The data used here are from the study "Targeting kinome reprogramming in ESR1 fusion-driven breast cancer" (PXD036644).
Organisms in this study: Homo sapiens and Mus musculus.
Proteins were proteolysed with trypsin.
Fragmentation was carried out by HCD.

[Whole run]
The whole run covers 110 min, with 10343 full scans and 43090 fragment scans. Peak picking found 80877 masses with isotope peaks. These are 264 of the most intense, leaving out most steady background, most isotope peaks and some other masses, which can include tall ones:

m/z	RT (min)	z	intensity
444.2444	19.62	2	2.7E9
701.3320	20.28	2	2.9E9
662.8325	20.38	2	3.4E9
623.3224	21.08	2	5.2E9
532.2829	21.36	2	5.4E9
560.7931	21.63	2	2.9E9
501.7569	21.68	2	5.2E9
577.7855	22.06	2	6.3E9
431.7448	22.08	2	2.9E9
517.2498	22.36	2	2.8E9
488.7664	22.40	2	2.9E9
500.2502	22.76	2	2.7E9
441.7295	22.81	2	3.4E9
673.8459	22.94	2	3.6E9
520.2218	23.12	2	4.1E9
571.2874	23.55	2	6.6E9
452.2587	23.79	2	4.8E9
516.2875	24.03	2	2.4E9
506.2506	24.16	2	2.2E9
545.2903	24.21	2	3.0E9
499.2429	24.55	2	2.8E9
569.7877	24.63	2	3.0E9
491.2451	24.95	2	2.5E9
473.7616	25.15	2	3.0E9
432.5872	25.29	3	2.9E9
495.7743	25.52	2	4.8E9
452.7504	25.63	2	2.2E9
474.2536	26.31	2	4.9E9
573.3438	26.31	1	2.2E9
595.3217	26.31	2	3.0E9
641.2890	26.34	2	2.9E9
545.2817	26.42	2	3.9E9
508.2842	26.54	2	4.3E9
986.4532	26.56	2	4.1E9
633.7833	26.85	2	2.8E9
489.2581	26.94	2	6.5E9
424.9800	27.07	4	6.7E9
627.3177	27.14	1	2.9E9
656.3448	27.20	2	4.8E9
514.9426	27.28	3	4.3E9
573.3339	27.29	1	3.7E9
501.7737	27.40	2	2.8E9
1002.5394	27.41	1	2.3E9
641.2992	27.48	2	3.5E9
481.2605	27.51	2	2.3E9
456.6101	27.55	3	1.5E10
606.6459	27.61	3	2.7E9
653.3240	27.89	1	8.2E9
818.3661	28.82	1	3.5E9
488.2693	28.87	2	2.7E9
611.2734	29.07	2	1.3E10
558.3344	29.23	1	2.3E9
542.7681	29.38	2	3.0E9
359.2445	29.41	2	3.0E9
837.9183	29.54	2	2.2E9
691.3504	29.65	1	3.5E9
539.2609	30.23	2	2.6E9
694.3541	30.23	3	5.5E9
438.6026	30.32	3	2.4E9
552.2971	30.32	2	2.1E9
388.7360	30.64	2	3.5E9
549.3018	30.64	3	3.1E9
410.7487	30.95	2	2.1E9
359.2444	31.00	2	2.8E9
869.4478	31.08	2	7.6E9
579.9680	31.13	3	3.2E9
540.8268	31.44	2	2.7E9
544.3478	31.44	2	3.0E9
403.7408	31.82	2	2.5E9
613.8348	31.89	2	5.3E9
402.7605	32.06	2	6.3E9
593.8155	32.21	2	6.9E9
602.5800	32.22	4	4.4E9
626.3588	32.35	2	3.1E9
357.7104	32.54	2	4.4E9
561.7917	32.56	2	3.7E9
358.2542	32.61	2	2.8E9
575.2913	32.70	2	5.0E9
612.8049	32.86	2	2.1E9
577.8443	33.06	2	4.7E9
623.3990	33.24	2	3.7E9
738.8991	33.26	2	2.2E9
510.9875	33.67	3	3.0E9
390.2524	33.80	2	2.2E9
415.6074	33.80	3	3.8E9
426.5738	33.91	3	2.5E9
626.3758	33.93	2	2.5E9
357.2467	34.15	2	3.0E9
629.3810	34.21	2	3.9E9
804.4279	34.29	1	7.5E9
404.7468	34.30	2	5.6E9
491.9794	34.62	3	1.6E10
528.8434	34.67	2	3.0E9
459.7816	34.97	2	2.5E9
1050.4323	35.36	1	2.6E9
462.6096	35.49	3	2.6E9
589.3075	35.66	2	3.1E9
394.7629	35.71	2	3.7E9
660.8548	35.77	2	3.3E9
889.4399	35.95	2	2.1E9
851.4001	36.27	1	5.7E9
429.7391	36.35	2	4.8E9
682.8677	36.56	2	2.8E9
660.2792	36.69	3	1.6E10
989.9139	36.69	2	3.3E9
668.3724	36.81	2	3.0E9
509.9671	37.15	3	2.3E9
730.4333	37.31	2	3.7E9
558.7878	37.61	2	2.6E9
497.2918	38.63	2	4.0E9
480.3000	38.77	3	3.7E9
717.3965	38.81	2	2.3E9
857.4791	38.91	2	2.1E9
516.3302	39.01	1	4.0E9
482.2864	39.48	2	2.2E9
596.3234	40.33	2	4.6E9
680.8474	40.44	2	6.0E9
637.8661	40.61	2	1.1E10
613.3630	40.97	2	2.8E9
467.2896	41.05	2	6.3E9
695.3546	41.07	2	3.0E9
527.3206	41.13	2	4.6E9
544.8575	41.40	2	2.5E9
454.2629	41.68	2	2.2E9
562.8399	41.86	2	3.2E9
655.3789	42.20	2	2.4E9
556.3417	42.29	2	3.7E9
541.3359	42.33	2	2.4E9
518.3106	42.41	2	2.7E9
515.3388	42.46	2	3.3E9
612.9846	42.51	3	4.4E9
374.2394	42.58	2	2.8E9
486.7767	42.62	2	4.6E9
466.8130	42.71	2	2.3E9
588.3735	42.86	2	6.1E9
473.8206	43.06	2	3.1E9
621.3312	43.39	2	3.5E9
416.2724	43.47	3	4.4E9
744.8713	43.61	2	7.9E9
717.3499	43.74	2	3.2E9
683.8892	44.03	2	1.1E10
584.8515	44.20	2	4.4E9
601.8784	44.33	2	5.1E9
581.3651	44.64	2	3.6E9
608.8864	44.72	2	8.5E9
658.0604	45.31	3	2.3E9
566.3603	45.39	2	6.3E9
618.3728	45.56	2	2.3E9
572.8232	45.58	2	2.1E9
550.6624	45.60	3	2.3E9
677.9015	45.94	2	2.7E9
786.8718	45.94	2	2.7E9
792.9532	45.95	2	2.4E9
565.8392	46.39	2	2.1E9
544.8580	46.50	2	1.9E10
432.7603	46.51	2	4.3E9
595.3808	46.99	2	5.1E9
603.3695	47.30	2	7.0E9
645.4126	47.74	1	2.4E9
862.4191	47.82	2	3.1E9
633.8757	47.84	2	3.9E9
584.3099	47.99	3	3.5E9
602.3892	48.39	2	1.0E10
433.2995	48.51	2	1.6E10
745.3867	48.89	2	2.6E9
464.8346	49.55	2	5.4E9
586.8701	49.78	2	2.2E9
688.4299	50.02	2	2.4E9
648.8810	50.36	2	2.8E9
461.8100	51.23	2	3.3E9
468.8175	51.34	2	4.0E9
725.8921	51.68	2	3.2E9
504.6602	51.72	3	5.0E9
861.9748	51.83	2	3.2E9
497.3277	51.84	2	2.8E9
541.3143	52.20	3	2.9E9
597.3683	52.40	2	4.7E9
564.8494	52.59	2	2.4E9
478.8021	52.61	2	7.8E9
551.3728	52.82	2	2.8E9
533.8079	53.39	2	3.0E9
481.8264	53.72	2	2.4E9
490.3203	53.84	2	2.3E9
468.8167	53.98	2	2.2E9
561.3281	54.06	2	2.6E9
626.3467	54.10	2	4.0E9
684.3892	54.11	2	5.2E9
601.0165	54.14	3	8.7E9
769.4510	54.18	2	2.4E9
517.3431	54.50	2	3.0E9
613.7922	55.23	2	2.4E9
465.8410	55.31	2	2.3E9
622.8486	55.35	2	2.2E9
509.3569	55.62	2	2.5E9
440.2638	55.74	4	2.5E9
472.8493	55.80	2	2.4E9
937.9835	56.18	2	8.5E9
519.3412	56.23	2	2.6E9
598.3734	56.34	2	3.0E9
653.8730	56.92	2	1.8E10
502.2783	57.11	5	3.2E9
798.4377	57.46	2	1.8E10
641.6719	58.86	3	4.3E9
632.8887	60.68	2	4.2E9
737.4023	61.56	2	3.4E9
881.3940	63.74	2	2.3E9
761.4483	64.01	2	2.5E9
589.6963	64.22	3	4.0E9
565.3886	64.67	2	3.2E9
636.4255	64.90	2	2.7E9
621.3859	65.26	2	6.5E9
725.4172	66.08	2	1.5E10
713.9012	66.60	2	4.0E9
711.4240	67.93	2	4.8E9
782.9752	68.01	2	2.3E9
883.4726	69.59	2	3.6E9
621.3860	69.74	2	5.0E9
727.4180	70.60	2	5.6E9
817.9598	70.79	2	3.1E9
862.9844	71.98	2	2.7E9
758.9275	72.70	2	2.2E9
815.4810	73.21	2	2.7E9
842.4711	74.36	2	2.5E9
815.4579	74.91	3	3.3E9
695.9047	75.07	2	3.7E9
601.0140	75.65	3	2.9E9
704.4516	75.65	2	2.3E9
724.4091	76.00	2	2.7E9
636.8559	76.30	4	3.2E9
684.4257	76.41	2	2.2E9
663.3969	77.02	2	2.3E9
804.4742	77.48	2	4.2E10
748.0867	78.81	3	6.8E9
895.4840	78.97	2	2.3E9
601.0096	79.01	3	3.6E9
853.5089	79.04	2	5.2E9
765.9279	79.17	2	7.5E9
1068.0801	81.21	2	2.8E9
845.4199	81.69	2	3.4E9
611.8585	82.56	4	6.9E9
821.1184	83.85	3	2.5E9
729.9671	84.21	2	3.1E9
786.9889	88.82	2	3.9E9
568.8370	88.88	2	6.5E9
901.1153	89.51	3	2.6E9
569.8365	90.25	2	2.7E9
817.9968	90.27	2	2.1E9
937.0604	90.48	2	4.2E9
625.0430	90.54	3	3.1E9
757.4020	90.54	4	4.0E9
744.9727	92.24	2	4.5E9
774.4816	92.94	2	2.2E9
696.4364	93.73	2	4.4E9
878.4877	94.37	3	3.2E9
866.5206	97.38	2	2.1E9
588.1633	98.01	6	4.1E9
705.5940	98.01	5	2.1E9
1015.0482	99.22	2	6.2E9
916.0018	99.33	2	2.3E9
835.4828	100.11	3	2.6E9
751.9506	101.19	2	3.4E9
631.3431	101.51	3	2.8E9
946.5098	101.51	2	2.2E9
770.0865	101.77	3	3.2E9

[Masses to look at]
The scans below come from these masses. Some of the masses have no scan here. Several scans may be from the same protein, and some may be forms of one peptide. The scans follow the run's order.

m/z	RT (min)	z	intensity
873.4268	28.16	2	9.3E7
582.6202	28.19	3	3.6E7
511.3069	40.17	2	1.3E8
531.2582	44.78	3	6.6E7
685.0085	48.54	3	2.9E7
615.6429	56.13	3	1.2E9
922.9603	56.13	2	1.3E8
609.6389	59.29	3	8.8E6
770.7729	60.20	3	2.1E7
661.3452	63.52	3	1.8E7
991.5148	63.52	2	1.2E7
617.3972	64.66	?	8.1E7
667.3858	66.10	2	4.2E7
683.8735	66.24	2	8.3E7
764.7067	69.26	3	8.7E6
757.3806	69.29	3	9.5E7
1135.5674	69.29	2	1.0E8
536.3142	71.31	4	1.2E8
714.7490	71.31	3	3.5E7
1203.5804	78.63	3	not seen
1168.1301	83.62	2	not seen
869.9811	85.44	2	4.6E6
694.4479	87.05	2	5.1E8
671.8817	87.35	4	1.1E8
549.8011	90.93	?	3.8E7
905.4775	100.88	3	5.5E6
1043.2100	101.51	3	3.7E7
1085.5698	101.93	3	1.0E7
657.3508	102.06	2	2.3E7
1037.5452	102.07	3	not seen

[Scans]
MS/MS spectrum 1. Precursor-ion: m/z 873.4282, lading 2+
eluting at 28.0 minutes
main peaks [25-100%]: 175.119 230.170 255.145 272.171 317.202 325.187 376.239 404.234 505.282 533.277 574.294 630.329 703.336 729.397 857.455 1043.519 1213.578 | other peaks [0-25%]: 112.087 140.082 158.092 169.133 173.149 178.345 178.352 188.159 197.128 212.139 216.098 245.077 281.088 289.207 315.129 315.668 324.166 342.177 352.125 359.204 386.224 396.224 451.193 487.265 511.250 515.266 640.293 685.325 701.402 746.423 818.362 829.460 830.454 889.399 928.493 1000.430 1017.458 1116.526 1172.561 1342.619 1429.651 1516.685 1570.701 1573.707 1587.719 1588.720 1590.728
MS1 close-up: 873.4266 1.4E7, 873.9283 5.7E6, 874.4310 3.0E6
Rank 1: (+229.16)-SSEPVQADESQSPR (secure)
Peak labels:
y1 175.119
y2 272.171
y3 359.204
y4 487.265
y5 574.294
y6 703.336
y7 818.362
y8 889.399
y9 1017.458
y10 1116.526
y11 1213.578
y12 1342.619
y13 1429.651
b1 317.202
b2 404.234
b3 533.277
b4 630.329
b5 729.397
b6 857.455
b7 928.493
b8 1043.519
b9 1172.561
y1-NH3 158.092
y2-NH3 255.145
y3-NH3 342.177
y6-H2O 685.325
y9-NH3 1000.430
b2-H2O 386.224
b3-H2O 515.266
a1 289.207
a2 376.239
a3 505.282
a5 701.402
a6 829.460
internal-PV-CO 169.133
internal-PV 197.128
internal-SQ 216.098
internal-DE 245.077
internal-QAD 315.129
internal-PVQ 325.187
internal-PVQA 396.224
internal-PVQAD 511.250
internal-PVQADE 640.293
immonium R-NH3 112.087
tag ion 230.170

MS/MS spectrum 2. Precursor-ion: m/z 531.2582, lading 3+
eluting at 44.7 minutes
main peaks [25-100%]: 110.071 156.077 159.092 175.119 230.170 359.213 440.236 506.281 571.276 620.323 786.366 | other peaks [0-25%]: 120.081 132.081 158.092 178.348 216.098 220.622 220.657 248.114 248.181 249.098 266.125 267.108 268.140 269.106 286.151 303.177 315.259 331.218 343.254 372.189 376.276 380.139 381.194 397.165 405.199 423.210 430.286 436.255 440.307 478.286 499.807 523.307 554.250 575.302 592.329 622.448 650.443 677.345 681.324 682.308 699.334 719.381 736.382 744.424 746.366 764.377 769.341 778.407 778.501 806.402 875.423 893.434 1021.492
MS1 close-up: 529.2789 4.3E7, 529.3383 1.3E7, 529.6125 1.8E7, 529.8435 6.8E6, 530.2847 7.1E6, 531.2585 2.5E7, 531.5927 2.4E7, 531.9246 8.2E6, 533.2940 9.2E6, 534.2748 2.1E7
Rank 1: (+229.16)-EFNWSQMHQR (secure)
Peak labels:
y1 175.119
y2 303.177
y3 440.236
y3++ 220.622
y4 571.276
y5 699.334
y6 786.366
b1 359.213
b2 506.281
b3 620.323
b4 806.402
b5 893.434
b6 1021.492
y1-NH3 158.092
y2-NH3 286.151
y3-NH3 423.210
y4-NH3 554.250
y5-NH3 682.308
y6-NH3 769.341
b5-H2O 875.423
a1 331.218
a2 478.286
a3 592.329
a4 778.407
internal-SQ 216.098
internal-HQ 266.125
internal-MH 269.106
internal-QMH 397.165
immonium H 110.071
immonium F 120.081
immonium W 159.092
tag ion 230.170

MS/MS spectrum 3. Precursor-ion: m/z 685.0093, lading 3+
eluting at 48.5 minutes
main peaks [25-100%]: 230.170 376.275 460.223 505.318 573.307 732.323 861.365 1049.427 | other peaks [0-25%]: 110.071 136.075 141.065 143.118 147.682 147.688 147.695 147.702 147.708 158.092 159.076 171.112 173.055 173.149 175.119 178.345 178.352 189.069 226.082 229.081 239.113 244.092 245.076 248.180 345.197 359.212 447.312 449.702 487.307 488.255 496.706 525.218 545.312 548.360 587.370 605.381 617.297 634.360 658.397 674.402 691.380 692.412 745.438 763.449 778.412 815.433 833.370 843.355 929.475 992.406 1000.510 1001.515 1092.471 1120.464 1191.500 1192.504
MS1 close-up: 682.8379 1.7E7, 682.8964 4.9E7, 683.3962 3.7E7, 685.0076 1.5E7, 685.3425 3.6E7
Rank 1: (+229.16)-EEEDEMGAAVASGTAK(+229.16) (secure)
Peak labels:
y1 376.275
y2 447.312
y3 548.360
y4 605.381
y5 692.412
y6 763.449
b1 359.212
b2 488.255
b3 617.297
b4 732.323
b5 861.365
b6 992.406
b7 1049.427
b8 1120.464
b9 1191.500
y4-H2O 587.370
y5-H2O 674.402
y6-H2O 745.438
b5-H2O 843.355
a5 833.370
a8 1092.471
internal-AS-H2O 141.065
internal-AV-CO 143.118
internal-AS 159.076
internal-AV 171.112
internal-MG 189.069
internal-ED 245.076
tag ion 230.170
b9 iso1 1192.504

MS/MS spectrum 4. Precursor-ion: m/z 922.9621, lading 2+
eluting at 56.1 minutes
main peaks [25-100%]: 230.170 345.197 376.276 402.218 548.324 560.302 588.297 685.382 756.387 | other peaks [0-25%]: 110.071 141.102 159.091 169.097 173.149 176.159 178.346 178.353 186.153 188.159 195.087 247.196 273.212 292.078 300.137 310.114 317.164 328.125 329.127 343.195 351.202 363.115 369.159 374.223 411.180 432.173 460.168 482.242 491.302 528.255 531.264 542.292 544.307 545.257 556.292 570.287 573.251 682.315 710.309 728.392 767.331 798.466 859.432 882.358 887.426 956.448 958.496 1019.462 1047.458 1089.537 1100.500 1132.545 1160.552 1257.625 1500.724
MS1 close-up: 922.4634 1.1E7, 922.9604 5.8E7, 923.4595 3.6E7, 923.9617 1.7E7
Rank 1: (+229.16)-DGWPAMC(+57.02)IHGDK(+229.16) (secure)
Peak labels:
y1 376.276
y2 491.302
y3 548.324
y4 685.382
y5 798.466
y6 958.496
y7 1089.537
y9 1257.625
y11 1500.724
b1 345.197
b2 402.218
b3 588.297
b5 756.387
b6 887.426
b7 1047.458
b3-H2O 570.287
a2 374.223
a3 560.302
a5 728.392
a6 859.432
a7 1019.462
internal-PA-CO 141.102
internal-PA 169.097
internal-HG 195.087
internal-MC(+57.02) 292.078
internal-PAM 300.137
internal-HGD 310.114
internal-AMC(+57.02) 363.115
internal-C(+57.02)IH 411.180
internal-PAMC(+57.02) 460.168
internal-PAMC(+57.02)I 573.251
internal-PAMC(+57.02)IH 710.309
immonium H 110.071
immonium W 159.091
tag ion 230.170

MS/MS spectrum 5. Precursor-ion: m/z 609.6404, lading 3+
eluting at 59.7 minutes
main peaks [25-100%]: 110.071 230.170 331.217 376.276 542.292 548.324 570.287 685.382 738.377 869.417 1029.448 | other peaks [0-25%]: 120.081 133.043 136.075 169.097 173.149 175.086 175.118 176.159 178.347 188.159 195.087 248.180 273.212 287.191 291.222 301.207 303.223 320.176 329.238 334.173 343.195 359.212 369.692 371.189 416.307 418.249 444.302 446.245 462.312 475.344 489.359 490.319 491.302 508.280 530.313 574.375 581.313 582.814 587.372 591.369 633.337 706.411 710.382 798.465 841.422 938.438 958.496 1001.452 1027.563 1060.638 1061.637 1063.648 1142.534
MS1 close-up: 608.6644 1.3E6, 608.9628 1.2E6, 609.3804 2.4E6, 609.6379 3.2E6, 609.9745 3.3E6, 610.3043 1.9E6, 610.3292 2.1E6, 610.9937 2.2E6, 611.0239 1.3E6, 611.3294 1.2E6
Relative to scan 4, the neutral mass is about 18.01 Da lighter. Recurring here: scan 4's y1, y2, y3, y4, y5 and y6. Moved by the same mass: scan 4's b3 to 570.287, b5 to 738.377, b6 to 869.417, b7 to 1029.448.
Rank 1: (+229.16)-D(-18.01)GWPAMC(+57.02)IHGDK(+229.16) (probable)
Peak labels:
y1 376.276
y2 491.302
y3 548.324
y4 685.382
y4++ 343.195
y5 798.465
y6 958.496
b3 570.287
b5 738.377
b6 869.417
b7 1029.448
b8 1142.534
y3-H2O 530.313
a3 542.292
a5 710.382
a6 841.422
a7 1001.452
internal-PA 169.097
internal-HG 195.087
immonium H 110.071
immonium C(cam) 133.043
tag ion 230.170

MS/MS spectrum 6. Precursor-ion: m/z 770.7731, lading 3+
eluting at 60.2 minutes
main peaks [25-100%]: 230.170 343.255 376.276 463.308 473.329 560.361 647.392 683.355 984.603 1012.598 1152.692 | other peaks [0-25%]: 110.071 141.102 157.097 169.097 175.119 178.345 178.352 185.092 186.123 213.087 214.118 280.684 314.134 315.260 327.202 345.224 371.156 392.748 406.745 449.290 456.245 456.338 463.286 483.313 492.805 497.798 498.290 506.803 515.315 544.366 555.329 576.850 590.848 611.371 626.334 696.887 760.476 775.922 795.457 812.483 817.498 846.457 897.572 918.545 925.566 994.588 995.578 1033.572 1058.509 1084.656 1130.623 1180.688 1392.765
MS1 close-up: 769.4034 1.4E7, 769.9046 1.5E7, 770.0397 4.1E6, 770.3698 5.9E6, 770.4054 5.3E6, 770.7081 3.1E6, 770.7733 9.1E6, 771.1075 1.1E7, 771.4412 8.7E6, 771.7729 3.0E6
Rank 1: (+229.16)-RELPSLSPAPDTGLSPSK(+229.16) (secure)
Peak labels:
y1 376.276
y2 463.308
y3 560.361
y3++ 280.684
y4 647.392
y5 760.476
y6 817.498
y7 918.545
y8 1033.572
y9 1130.623
b2 515.315
b5 812.483
b5++ 406.745
b6 925.566
b6++ 463.286
b7 1012.598
b7++ 506.803
b8++ 555.329
b9 1180.688
b9++ 590.848
b11 1392.765
b11++ 696.887
b13++ 775.922
b2-NH3 498.290
b3-NH3 611.371
b5-NH3 795.457
b7-H2O 994.588
b7-NH3 995.578
b7-H2O++ 497.798
a6 897.572
a7 984.603
a9 1152.692
internal-PA-CO 141.102
internal-PS-CO 157.097
internal-PA 169.097
internal-PS 185.092
internal-PD 213.087
internal-PDT 314.134
internal-PDTG 371.156
tag ion 230.170

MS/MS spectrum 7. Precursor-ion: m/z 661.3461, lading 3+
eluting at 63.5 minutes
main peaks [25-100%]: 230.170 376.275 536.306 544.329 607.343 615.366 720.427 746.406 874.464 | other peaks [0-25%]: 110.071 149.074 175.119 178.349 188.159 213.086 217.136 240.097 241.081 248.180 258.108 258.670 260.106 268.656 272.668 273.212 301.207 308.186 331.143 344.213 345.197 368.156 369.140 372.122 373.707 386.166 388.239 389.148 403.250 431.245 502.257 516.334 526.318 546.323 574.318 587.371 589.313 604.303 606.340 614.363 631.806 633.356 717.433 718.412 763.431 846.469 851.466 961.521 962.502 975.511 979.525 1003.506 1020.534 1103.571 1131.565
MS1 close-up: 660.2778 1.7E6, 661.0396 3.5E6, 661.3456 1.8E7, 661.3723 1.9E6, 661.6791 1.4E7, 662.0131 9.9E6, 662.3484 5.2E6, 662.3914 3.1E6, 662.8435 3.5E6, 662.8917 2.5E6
Rank 1: (+229.16)-NSIAMQEQMLAC(+57.02)K(+229.16) (secure)
Peak labels:
y1 376.275
y2 536.306
y2++ 268.656
y3 607.343
y4 720.427
y5 851.466
y6 979.525
b1 344.213
b2 431.245
b3 544.329
b4 615.366
b5 746.406
b6 874.464
b7 1003.506
b8 1131.565
y6-NH3 962.502
b3-H2O 526.318
a2 403.250
a3 516.334
a4 587.371
a5 718.412
a6 846.469
a7 975.511
a8 1103.571
internal-QE-H2O 240.097
internal-QE 258.108
internal-MQ 260.106
internal-AMQ 331.143
internal-QEQ-H2O 368.156
internal-QEQ 386.166
internal-MQE 389.148
tag ion 230.170

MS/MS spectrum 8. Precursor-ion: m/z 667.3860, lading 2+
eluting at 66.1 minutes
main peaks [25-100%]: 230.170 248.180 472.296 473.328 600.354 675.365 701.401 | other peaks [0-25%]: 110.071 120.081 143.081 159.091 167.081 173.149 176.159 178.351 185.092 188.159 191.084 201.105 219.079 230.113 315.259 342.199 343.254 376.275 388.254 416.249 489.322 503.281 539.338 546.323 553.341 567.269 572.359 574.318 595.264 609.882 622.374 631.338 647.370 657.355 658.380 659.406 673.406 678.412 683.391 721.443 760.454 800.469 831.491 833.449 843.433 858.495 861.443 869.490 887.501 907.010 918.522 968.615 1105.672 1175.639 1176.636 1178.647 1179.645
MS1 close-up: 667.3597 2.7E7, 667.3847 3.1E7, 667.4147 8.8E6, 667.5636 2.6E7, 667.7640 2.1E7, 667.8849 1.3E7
Rank 1: (+229.16)-WSATWPK(+229.16) (secure)
Peak labels:
y1 376.275
y2 473.328
y3 659.406
y4 760.454
y5 831.491
y6 918.522
b1 416.249
b2 503.281
b3 574.318
b4 675.365
b5 861.443
b4-H2O 657.355
b5-H2O 843.433
a1 388.254
a3 546.323
a4 647.370
a5 833.449
prec-H2O++ 658.380
immonium W 159.091
tag ion 230.170

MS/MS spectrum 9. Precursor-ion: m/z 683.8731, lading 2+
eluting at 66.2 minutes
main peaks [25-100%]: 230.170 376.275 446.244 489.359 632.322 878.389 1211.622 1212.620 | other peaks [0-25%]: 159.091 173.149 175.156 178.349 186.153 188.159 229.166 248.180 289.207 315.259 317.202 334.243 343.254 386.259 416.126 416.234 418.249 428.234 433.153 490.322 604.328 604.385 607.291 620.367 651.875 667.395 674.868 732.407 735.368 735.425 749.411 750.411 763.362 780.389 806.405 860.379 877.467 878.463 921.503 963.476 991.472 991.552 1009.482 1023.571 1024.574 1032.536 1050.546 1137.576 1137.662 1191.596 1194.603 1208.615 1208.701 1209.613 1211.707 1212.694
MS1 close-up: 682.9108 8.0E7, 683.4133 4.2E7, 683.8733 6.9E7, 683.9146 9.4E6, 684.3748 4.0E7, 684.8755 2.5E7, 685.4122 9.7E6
Rank 1: (+229.16)-SEWMDLK(+229.16) (secure)
Peak labels:
y1 376.275
y2 489.359
y3 604.385
y4 735.425
y5 921.503
y6 1050.546
b1 317.202
b2 446.244
b3 632.322
b4 763.362
b5 878.389
b6 991.472
y6-H2O 1032.536
b2-H2O 428.234
b5-H2O 860.379
a1 289.207
a2 418.249
a3 604.328
a4 735.368
a6 963.476
prec-H2O++ 674.868
internal-WMD 433.153
immonium W 159.091
tag ion 230.170

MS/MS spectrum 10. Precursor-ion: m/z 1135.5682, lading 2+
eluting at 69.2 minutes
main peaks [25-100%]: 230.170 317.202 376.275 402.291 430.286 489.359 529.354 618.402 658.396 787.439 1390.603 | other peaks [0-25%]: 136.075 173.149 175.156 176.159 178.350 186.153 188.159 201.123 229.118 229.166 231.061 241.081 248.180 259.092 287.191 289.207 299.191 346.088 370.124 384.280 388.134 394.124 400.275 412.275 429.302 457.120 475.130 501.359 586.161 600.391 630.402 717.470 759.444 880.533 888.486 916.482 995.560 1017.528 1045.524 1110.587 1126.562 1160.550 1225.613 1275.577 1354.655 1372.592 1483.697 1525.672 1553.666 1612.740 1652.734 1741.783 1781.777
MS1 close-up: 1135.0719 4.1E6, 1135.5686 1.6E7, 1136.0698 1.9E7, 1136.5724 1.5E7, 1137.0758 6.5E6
Rank 1: (+229.16)-SIVEEEEDDDYVELK(+229.16) (secure)
Peak labels:
y1 376.275
y2 489.359
y3 618.402
y4 717.470
y5 880.533
y6 995.560
y7 1110.587
y8 1225.613
y9 1354.655
y10 1483.697
y11 1612.740
y12 1741.783
b1 317.202
b2 430.286
b3 529.354
b4 658.396
b5 787.439
b6 916.482
b7 1045.524
b8 1160.550
b9 1275.577
b10 1390.603
b11 1553.666
b12 1652.734
b13 1781.777
y3-H2O 600.391
b2-H2O 412.275
b10-H2O 1372.592
a1 289.207
a2 402.291
a3 501.359
a4 630.402
a5 759.444
a6 888.486
a7 1017.528
a11 1525.672
prec-H2O++ 1126.562
internal-VE-CO 201.123
internal-VE 229.118
internal-DD 231.061
internal-EE-H2O 241.081
internal-EE 259.092
internal-DDD 346.088
internal-EEE-H2O 370.124
internal-EEE 388.134
internal-DDY 394.124
internal-EDDD 475.130
immonium Y 136.075
tag ion 230.170

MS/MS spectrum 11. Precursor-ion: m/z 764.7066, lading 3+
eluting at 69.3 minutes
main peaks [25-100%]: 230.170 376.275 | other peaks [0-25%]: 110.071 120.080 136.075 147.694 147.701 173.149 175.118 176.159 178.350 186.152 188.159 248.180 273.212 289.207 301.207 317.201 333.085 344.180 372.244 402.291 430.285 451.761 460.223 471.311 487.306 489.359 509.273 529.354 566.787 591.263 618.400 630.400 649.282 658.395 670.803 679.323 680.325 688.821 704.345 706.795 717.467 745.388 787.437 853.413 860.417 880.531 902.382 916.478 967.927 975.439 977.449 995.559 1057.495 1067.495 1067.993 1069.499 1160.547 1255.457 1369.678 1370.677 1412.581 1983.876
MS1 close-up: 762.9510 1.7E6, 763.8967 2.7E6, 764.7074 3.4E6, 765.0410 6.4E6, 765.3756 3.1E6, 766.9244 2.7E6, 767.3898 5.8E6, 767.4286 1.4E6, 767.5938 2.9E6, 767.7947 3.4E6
Against scan 10, this peptide measures about 21.98 Da heavier. Recurring here: scan 10's b5, b6, b8, y1, y2, y3, y4 and y5. Shifted by that mass: that scan's b10 to 1412.581.
Rank 1: (+229.16)-SIVEEEEDDDYVELK(+229.16) with a sodium ion in place of a proton (+21.982 Da); the site is not settled (probable)
Peak labels:
y1 376.275
y2 489.359
y3 618.400
y4 717.467
y5 880.531
y6++ 509.273
y7++ 566.787
y9++ 688.821
b1 317.201
b2 430.285
b3 529.354
b4 658.395
b5 787.437
b6 916.478
b8 1160.547
b10 1412.581
a1 289.207
a2 402.291
a4 630.400
immonium Y 136.075
tag ion 230.170

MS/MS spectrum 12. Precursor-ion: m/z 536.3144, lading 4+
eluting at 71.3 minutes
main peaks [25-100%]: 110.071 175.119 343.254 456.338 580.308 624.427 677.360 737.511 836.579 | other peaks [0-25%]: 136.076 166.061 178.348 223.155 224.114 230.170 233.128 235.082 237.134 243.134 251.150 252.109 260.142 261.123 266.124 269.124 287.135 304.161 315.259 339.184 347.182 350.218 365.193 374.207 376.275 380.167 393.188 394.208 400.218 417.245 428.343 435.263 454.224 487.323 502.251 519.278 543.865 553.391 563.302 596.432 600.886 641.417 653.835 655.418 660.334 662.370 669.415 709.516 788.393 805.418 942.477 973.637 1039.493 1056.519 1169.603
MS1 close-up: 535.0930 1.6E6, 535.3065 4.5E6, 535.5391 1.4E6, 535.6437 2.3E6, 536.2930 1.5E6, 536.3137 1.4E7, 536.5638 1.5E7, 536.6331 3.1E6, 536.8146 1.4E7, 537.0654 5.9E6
Rank 1: (+229.16)-LLPAIVHINHQPYLER (secure)
Peak labels:
y1 175.119
y2 304.161
y3 417.245
y4 580.308
y5 677.360
y5++ 339.184
y6 805.418
y7 942.477
y8 1056.519
y9 1169.603
y10++ 653.835
b1 343.254
b2 456.338
b3 553.391
b4 624.427
b5 737.511
b6 836.579
b7 973.637
b7++ 487.323
b8++ 543.865
b9++ 600.886
b10++ 669.415
y2-NH3 287.135
y3-NH3 400.218
y5-NH3 660.334
y6-NH3 788.393
y6-H2O++ 394.208
y8-NH3 1039.493
a1 315.259
a2 428.343
a4 596.432
a5 709.516
internal-HI-CO 223.155
internal-NH-CO 224.114
internal-PY-CO 233.128
internal-VH 237.134
internal-LE 243.134
internal-HI 251.150
internal-NH 252.109
internal-PY 261.123
internal-HQ 266.124
internal-IVH 350.218
internal-HIN 365.193
internal-PYL 374.207
internal-NHQ 380.167
internal-HINH 502.251
immonium H 110.071
immonium Y 136.076
tag ion 230.170

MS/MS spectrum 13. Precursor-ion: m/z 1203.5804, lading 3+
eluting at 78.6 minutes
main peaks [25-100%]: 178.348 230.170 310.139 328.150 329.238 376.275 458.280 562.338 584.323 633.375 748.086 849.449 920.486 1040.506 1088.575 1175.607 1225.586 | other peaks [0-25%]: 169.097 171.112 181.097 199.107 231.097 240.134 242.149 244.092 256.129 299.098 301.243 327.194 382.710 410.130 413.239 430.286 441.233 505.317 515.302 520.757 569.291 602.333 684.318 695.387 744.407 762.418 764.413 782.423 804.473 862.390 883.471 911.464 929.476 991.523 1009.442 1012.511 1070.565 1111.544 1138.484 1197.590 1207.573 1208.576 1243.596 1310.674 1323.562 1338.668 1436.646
Rank 1: (+229.16)-VEGS(+79.97)PTEEANLPTELQDNSLSPAASEAGEK(+229.16) (probable) / (+229.16)-VEGSPT(+79.97)EEANLPTELQDNSLSPAASEAGEK(+229.16) (outside chance)
Peak labels (top candidate):
y1 376.275
y2 505.317
y3 562.338
y4 633.375
y5 762.418
y6 849.449
y7 920.486
y8 991.523
y9 1088.575
y10 1175.607
b1 329.238
b2 458.280
b3 515.302
b7 1009.442
b8 1138.484
b10 1323.562
b11 1436.646
y5-H2O 744.407
y9-H2O 1070.565
b4-H3PO4 584.323
b6-H3PO4 782.423
b6-H2O 862.390
b7-H3PO4 911.464
b8-H3PO4 1040.506
b9-H3PO4 1111.544
b10-H3PO4 1225.586
b11-H3PO4 1338.668
a1 301.243
a2 430.286
internal-PA 169.097
internal-PT-CO 171.112
internal-PT-H2O 181.097
internal-PT 199.107
internal-TE 231.097
internal-PAA 240.134
internal-LQ 242.149
internal-QD 244.092
internal-SPA 256.129
internal-PTE-H2O 310.139
internal-PTE 328.150
internal-LPTE 441.233
internal-PTELQ 569.291
internal-PTELQD 684.318
tag ion 230.170

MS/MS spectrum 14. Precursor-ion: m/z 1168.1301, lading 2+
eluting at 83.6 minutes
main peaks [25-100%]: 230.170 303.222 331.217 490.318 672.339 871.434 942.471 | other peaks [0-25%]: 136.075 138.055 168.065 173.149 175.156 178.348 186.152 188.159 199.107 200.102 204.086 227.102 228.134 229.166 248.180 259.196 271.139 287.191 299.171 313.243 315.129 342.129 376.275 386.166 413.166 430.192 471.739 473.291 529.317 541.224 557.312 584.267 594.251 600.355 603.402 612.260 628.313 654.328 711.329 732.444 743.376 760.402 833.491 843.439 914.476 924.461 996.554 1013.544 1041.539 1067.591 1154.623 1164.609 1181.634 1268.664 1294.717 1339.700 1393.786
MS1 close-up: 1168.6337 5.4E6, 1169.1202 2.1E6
Rank 1: (+229.16)-TPEDAQAVINAYTEINK(+229.16) (secure)
Peak labels:
y1 376.275
y2 490.318
y3 603.402
y4 732.444
y5 833.491
y6 996.554
y7 1067.591
y8 1181.634
y9 1294.717
y10 1393.786
b1 331.217
b3 557.312
b4 672.339
b5 743.376
b6 871.434
b7 942.471
b8 1041.539
b9 1154.623
b10 1268.664
b11 1339.700
y2-NH3 473.291
y8-NH3 1164.609
b4-H2O 654.328
b7-H2O 924.461
a1 303.222
a3 529.317
a6 843.439
a7 914.476
a8 1013.544
internal-PE-CO 199.107
internal-AQ 200.102
internal-PE 227.102
internal-IN 228.134
internal-AQA 271.139
internal-QAV 299.171
internal-DAQ 315.129
internal-PED 342.129
internal-DAQA 386.166
internal-PEDA 413.166
internal-PEDAQ 541.224
internal-PEDAQA 612.260
immonium Y 136.075
tag ion 230.170

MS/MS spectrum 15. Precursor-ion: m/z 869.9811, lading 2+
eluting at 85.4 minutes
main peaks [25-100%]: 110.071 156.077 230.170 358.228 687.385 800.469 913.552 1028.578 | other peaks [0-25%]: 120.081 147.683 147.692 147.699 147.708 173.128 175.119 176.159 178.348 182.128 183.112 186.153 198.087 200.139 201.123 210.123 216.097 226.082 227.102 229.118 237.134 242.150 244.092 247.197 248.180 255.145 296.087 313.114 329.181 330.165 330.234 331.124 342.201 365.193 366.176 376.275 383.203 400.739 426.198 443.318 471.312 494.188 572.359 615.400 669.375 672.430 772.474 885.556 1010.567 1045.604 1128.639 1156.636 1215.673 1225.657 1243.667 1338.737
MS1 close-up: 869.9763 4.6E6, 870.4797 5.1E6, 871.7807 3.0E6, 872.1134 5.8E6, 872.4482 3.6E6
Rank 1: (+229.16)-QITDLLDQSIQVH (secure)
Peak labels:
y1 156.077
y2 255.145
y3 383.203
b1 358.228
b2 471.312
b3 572.359
b4 687.385
b5 800.469
b6 913.552
b7 1028.578
b8 1156.636
b9 1243.667
y2-H2O 237.134
y3-H2O 365.193
y3-NH3 366.176
b4-H2O 669.375
b7-H2O 1010.567
b9-H2O 1225.657
b10-H2O 1338.737
a1 330.234
a2 443.318
a5 772.474
a6 885.556
a8 1128.639
a9 1215.673
internal-SI-CO 173.128
internal-SI-H2O 183.112
internal-QS-H2O 198.087
internal-SI 201.123
internal-QS 216.097
internal-DL 229.118
internal-IQ 242.150
internal-DQ 244.092
internal-DQS-H2O 313.114
internal-QSI 329.181
internal-ITD 330.165
internal-DQS 331.124
internal-DLL 342.201
immonium H 110.071
tag ion 230.170

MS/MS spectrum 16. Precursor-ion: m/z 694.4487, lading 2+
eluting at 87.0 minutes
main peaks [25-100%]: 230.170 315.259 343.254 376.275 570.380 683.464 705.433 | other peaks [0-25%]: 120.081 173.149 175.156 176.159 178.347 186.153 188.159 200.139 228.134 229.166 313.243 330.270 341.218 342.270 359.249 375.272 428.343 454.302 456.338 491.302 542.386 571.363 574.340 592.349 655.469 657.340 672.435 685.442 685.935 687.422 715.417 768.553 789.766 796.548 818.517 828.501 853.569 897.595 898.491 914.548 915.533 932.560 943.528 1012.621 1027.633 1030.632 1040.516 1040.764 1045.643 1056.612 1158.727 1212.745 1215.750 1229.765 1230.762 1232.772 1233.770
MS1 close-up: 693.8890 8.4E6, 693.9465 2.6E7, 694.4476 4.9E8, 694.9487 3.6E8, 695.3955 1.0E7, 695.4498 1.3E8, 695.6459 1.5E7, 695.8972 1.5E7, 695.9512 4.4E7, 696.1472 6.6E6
Rank 1: (+229.16)-IINILTDK(+229.16) (uncertain) / (+229.16)-IINLLTDK(+229.16) (uncertain)
Peak labels (top candidate):
y1 376.275
y2 491.302
y3 592.349
y4 705.433
y5 818.517
y6 932.560
y7 1045.643
b1 343.254
b2 456.338
b3 570.380
b4 683.464
b5 796.548
b6 897.595
b7 1012.621
y1-NH3 359.249
y3-H2O 574.340
y4-H2O 687.422
y6-H2O 914.548
y6-NH3 915.533
y7-H2O 1027.633
a1 315.259
a2 428.343
a3 542.386
a4 655.469
a5 768.553
prec-H2O++ 685.442
prec-NH3++ 685.935
internal-IN-CO 200.139
internal-IN 228.134
internal-INI 341.218
internal-INIL 454.302
tag ion 230.170

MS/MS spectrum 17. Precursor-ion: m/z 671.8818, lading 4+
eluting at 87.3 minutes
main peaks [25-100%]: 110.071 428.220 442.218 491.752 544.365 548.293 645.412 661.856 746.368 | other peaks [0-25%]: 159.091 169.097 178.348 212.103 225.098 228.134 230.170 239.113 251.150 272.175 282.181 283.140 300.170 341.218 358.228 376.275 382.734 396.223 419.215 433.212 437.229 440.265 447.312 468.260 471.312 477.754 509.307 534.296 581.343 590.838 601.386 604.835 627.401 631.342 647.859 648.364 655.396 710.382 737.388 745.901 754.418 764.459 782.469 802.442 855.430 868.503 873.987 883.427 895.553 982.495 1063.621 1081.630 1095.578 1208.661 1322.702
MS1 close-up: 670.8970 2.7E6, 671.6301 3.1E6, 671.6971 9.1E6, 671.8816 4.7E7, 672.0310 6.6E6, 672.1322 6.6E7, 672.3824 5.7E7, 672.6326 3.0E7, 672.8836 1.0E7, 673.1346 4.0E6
Rank 1: (+229.16)-QLC(+57.02)DHVLLNPAIWIHTPAK(+229.16) (secure)
Peak labels:
y1 376.275
y2 447.312
y3 544.365
y4 645.412
y5 782.469
y6 895.553
y7 1081.630
b1 358.228
b2 471.312
b3 631.342
b4 746.368
b5 883.427
b5++ 442.218
b6 982.495
b6++ 491.752
b7 1095.578
b7++ 548.293
b8 1208.661
b8++ 604.835
b9 1322.702
b9++ 661.856
b10++ 710.382
b11++ 745.901
b12++ 802.442
y4-H2O 627.401
y5-H2O 764.459
y5-H2O++ 382.734
y7-H2O 1063.621
b5-H2O++ 433.212
b11-NH3++ 737.388
a5 855.430
internal-PA 169.097
internal-NP 212.103
internal-LN 228.134
internal-HT 239.113
internal-IH 251.150
internal-IW-CO 272.175
internal-PAI 282.181
internal-NPA 283.140
internal-IW 300.170
internal-LLN 341.218
internal-LNPA 396.223
internal-WIH 437.229
internal-PAIW 468.260
internal-PAIWI 581.343
immonium H 110.071
immonium W 159.091
tag ion 230.170

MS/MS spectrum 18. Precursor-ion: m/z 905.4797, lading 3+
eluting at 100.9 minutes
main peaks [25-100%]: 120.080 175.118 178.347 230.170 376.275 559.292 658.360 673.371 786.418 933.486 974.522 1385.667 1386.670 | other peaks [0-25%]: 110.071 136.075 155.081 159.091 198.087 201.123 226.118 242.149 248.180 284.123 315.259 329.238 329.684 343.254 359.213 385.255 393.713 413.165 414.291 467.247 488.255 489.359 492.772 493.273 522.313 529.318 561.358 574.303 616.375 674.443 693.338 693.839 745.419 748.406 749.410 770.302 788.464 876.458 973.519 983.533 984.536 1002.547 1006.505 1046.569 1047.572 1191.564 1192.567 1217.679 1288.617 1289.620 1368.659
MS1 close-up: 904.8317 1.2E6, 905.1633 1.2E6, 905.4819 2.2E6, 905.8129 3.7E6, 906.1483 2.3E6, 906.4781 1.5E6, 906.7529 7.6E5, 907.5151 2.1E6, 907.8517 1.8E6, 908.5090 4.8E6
Rank 1: (+229.16)-EEAVQFLLGLPPGEEMELVTQR (secure)
Peak labels:
y1 175.118
y5 616.375
y6 745.419
y7 876.458
y10 1191.564
y11 1288.617
y12 1385.667
y12++ 693.338
b1 359.213
b2 488.255
b3 559.292
b4 658.360
b5 786.418
b6 933.486
b7 1046.569
internal-PGE 284.123
internal-PGEE 413.165
immonium F 120.080
tag ion 230.170
y12++ iso1 693.839
b7 iso1 1047.572
y10 iso1 1192.567
y11 iso1 1289.620

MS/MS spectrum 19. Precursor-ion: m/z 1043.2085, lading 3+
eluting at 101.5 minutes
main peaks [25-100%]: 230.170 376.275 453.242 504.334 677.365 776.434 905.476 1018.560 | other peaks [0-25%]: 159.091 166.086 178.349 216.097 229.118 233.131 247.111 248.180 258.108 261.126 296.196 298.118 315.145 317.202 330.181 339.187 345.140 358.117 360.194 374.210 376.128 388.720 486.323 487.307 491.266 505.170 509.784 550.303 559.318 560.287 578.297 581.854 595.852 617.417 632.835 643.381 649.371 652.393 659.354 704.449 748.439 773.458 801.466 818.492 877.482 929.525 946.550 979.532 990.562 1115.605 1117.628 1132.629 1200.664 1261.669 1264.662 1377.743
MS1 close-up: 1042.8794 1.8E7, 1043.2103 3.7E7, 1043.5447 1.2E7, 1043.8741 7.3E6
Rank 1: (+229.16)-SSSSVVELVM(+15.99)LLC(+57.02)SQEWQNSIQK(+229.16) picked at isotope +1 (probable)
Peak labels:
y1 376.275
y2 504.334
y3 617.417
y4 704.449
y5 818.492
y6 946.550
y7 1132.629
y8 1261.669
b1 317.202
b3 491.266
b4 578.297
b5 677.365
b6 776.434
b7 905.476
b8 1018.560
b9 1117.628
b10 1264.662
b11 1377.743
y2-H2O 486.323
y2-NH3 487.307
y5-NH3 801.466
y6-NH3 929.525
y7-NH3 1115.605
b4-H2O 560.287
b5-H2O 659.354
b10-CH4SO 1200.664
a4 550.303
a5 649.371
a6 748.439
a7 877.482
a8 990.562
internal-SQ 216.097
internal-VE 229.118
internal-M(+15.99)L-CO 233.131
internal-VM(+15.99) 247.111
internal-QE 258.108
internal-M(+15.99)L 261.126
internal-WQ 315.145
internal-SQE 345.140
internal-C(+57.02)SQ-H2O 358.117
internal-LVM(+15.99) 360.194
internal-M(+15.99)LL 374.210
internal-C(+57.02)SQ 376.128
internal-C(+57.02)SQE 505.170
immonium W 159.091
tag ion 230.170

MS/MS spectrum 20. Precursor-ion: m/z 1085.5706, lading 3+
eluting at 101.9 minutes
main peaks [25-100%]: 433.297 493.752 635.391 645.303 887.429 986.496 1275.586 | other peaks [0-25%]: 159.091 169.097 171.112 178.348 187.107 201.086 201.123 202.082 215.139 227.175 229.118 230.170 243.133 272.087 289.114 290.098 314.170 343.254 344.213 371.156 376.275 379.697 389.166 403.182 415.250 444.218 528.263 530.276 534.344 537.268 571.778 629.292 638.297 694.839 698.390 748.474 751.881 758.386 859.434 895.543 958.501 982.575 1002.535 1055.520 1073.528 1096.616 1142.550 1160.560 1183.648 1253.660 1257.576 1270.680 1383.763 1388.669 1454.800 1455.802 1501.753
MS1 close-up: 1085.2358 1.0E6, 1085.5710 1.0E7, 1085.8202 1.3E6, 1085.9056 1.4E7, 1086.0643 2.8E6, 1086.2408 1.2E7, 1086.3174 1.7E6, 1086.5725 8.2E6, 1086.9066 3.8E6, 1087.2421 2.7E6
Rank 1: (+229.16)-NADDLEVSSDIIEAVAISSNSFITTGK(+229.16) (secure)
Peak labels:
y1 376.275
y2 433.297
y3 534.344
y4 635.391
y5 748.474
y6 895.543
y7 982.575
y8 1096.616
y9 1183.648
y10 1270.680
y11 1383.763
y12 1454.800
b1 344.213
b2 415.250
b3 530.276
b4 645.303
b5 758.386
b6 887.429
b7 986.496
b8 1073.528
b9 1160.560
b10 1275.586
b11 1388.669
b12 1501.753
y10-NH3 1253.660
b8-H2O 1055.520
b9-H2O 1142.550
b10-H2O 1257.576
a6 859.434
a7 958.501
internal-VS-H2O 169.097
internal-AV 171.112
internal-VS 187.107
internal-EA 201.086
internal-IS 201.123
internal-SN 202.082
internal-IT 215.139
internal-II 227.175
internal-DL 229.118
internal-LE 243.133
internal-SSD-H2O 272.087
internal-SSN 289.114
internal-SSD 290.098
internal-IEA 314.170
internal-VSSD 389.166
internal-EVSS 403.182
tag ion 230.170
y12 iso1 1455.802

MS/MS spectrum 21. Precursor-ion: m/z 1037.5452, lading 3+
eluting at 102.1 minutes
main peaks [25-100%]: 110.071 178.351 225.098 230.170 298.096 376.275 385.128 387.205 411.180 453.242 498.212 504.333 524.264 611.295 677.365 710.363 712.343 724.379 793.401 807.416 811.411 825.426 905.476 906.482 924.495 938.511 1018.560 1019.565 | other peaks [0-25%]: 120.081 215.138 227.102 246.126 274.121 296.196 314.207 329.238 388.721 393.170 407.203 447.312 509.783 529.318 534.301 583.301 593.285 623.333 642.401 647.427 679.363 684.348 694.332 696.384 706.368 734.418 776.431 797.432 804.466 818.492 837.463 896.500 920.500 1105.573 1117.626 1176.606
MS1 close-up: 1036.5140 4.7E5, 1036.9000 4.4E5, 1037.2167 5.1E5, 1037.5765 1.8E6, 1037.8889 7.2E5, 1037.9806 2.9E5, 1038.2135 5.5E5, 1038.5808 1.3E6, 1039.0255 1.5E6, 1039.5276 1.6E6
Rank 1: (+229.16)-SSSSVVELVMLLC(+57.02)SQEWQNSIQK(+229.16) (probable)
Peak labels:
y1 376.275
y2 504.333
y5 818.492
b5 677.365
b6 776.431
b7 905.476
b8 1018.560
b9 1117.626
tag ion 230.170
b7 iso1 906.482
b8 iso1 1019.565

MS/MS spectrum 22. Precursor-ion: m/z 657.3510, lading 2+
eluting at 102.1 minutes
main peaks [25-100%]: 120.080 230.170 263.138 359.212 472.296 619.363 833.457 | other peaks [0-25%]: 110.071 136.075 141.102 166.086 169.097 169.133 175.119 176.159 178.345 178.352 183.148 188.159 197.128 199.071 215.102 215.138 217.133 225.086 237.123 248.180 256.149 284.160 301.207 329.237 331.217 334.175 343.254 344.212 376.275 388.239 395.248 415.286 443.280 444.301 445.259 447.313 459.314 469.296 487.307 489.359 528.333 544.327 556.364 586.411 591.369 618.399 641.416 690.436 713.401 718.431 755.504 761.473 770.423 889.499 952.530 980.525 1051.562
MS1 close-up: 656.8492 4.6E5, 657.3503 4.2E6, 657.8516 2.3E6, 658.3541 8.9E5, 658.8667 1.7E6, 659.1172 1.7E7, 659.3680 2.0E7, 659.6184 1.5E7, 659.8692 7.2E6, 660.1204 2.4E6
Rank 1: (+229.16)-EIFVDFAPF (secure)
Peak labels:
y1 166.086
y2 263.138
y3 334.175
b1 359.212
b2 472.296
b3 619.363
b4 718.431
b5 833.457
b6 980.525
b7 1051.562
a1 331.217
a2 444.301
a3 591.369
a4 690.436
a6 952.530
internal-AP-CO 141.102
internal-AP 169.097
internal-VD 215.102
immonium F 120.080
tag ion 230.170

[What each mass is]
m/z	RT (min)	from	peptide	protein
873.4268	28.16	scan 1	(+229.16)-SSEPVQADESQSPR	TJP3
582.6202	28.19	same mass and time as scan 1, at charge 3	(+229.16)-SSEPVQADESQSPR	TJP3
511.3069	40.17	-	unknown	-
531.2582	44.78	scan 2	(+229.16)-EFNWSQMHQR	LRBA
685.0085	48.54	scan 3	(+229.16)-EEEDEMGAAVASGTAK(+229.16)	PI4KB
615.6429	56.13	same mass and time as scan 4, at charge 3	(+229.16)-DGWPAMC(+57.02)IHGDK(+229.16)	DDX17
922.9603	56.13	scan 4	(+229.16)-DGWPAMC(+57.02)IHGDK(+229.16)	DDX17
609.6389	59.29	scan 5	(+229.16)-D(-18.01)GWPAMC(+57.02)IHGDK(+229.16)	DDX17
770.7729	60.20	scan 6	(+229.16)-RELPSLSPAPDTGLSPSK(+229.16)	PI4KB
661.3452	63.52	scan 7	(+229.16)-NSIAMQEQMLAC(+57.02)K(+229.16)	LRBA
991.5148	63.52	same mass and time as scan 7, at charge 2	(+229.16)-NSIAMQEQMLAC(+57.02)K(+229.16)	LRBA
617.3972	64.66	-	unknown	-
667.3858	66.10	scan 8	(+229.16)-WSATWPK(+229.16)	DDX17 (or a close relative)
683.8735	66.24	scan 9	(+229.16)-SEWMDLK(+229.16)	LARP7
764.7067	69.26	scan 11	(+229.16)-SIVEEEEDDDYVELK(+229.16) + a sodium ion in place of a proton (+21.982 Da) (site open)	LRBA
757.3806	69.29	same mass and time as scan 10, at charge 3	(+229.16)-SIVEEEEDDDYVELK(+229.16)	LRBA
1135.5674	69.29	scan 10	(+229.16)-SIVEEEEDDDYVELK(+229.16)	LRBA
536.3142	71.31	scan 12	(+229.16)-LLPAIVHINHQPYLER	DDX17
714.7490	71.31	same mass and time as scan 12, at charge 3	(+229.16)-LLPAIVHINHQPYLER	DDX17
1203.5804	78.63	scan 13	(+229.16)-VEGS(+79.97)PTEEANLPTELQDNSLSPAASEAGEK(+229.16) (site uncertain)	LRBA
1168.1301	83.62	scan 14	(+229.16)-TPEDAQAVINAYTEINK(+229.16)	LARP7
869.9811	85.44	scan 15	(+229.16)-QITDLLDQSIQVH	LRBA
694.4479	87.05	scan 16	(+229.16)-IINILTDK(+229.16) (I or L uncertain)	LRBA
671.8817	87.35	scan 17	(+229.16)-QLC(+57.02)DHVLLNPAIWIHTPAK(+229.16)	LRBA
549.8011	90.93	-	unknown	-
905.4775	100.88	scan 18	(+229.16)-EEAVQFLLGLPPGEEMELVTQR	TJP3
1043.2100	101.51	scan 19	(+229.16)-SSSSVVELVM(+15.99)LLC(+57.02)SQEWQNSIQK(+229.16) picked at isotope +1	LRBA
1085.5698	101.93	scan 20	(+229.16)-NADDLEVSSDIIEAVAISSNSFITTGK(+229.16)	LRBA
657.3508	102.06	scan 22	(+229.16)-EIFVDFAPF	LRBA (or a close relative)
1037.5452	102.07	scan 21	(+229.16)-SSSSVVELVMLLC(+57.02)SQEWQNSIQK(+229.16)	LRBA

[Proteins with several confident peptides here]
- Scans 1 and 18: 2 peptides of Tight junction protein ZO-3 (TJP3, O95049, Homo sapiens). These scans cover residues 440-461 and 845-858 of its 919 residues.
- Scans 2, 7, 10, 11, 13, 15, 16, 17, 19, 20, 21 and 22: 10 peptides of Lipopolysaccharide-responsive and beige-like anchor protein (LRBA, P50851, Homo sapiens). These scans cover residues 511-523, 567-585, 1044-1070, 1100-1144, 1308-1317, 1813-1821, 1846-1868, 1957-1964 and 2585-2597 of its 2863 residues. 1 of the peptides could also come from a close relative.
- Scans 3 and 6: 2 peptides of Phosphatidylinositol 4-kinase beta (PI4KB, Q9UBF8, Homo sapiens). These scans cover residues 99-114 and 252-269 of its 816 residues.
- Scans 4, 5, 8 and 12: 3 peptides of Probable ATP-dependent RNA helicase DDX17 (DDX17, Q92841, Homo sapiens). These scans cover residues 226-241, 355-361 and 441-452 of its 729 residues. 1 of the peptides could also come from a close relative.
- Scans 9 and 14: 2 peptides of La-related protein 7 (LARP7, Q4G0J3, Homo sapiens). These scans cover residues 382-388 and 499-515 of its 582 residues.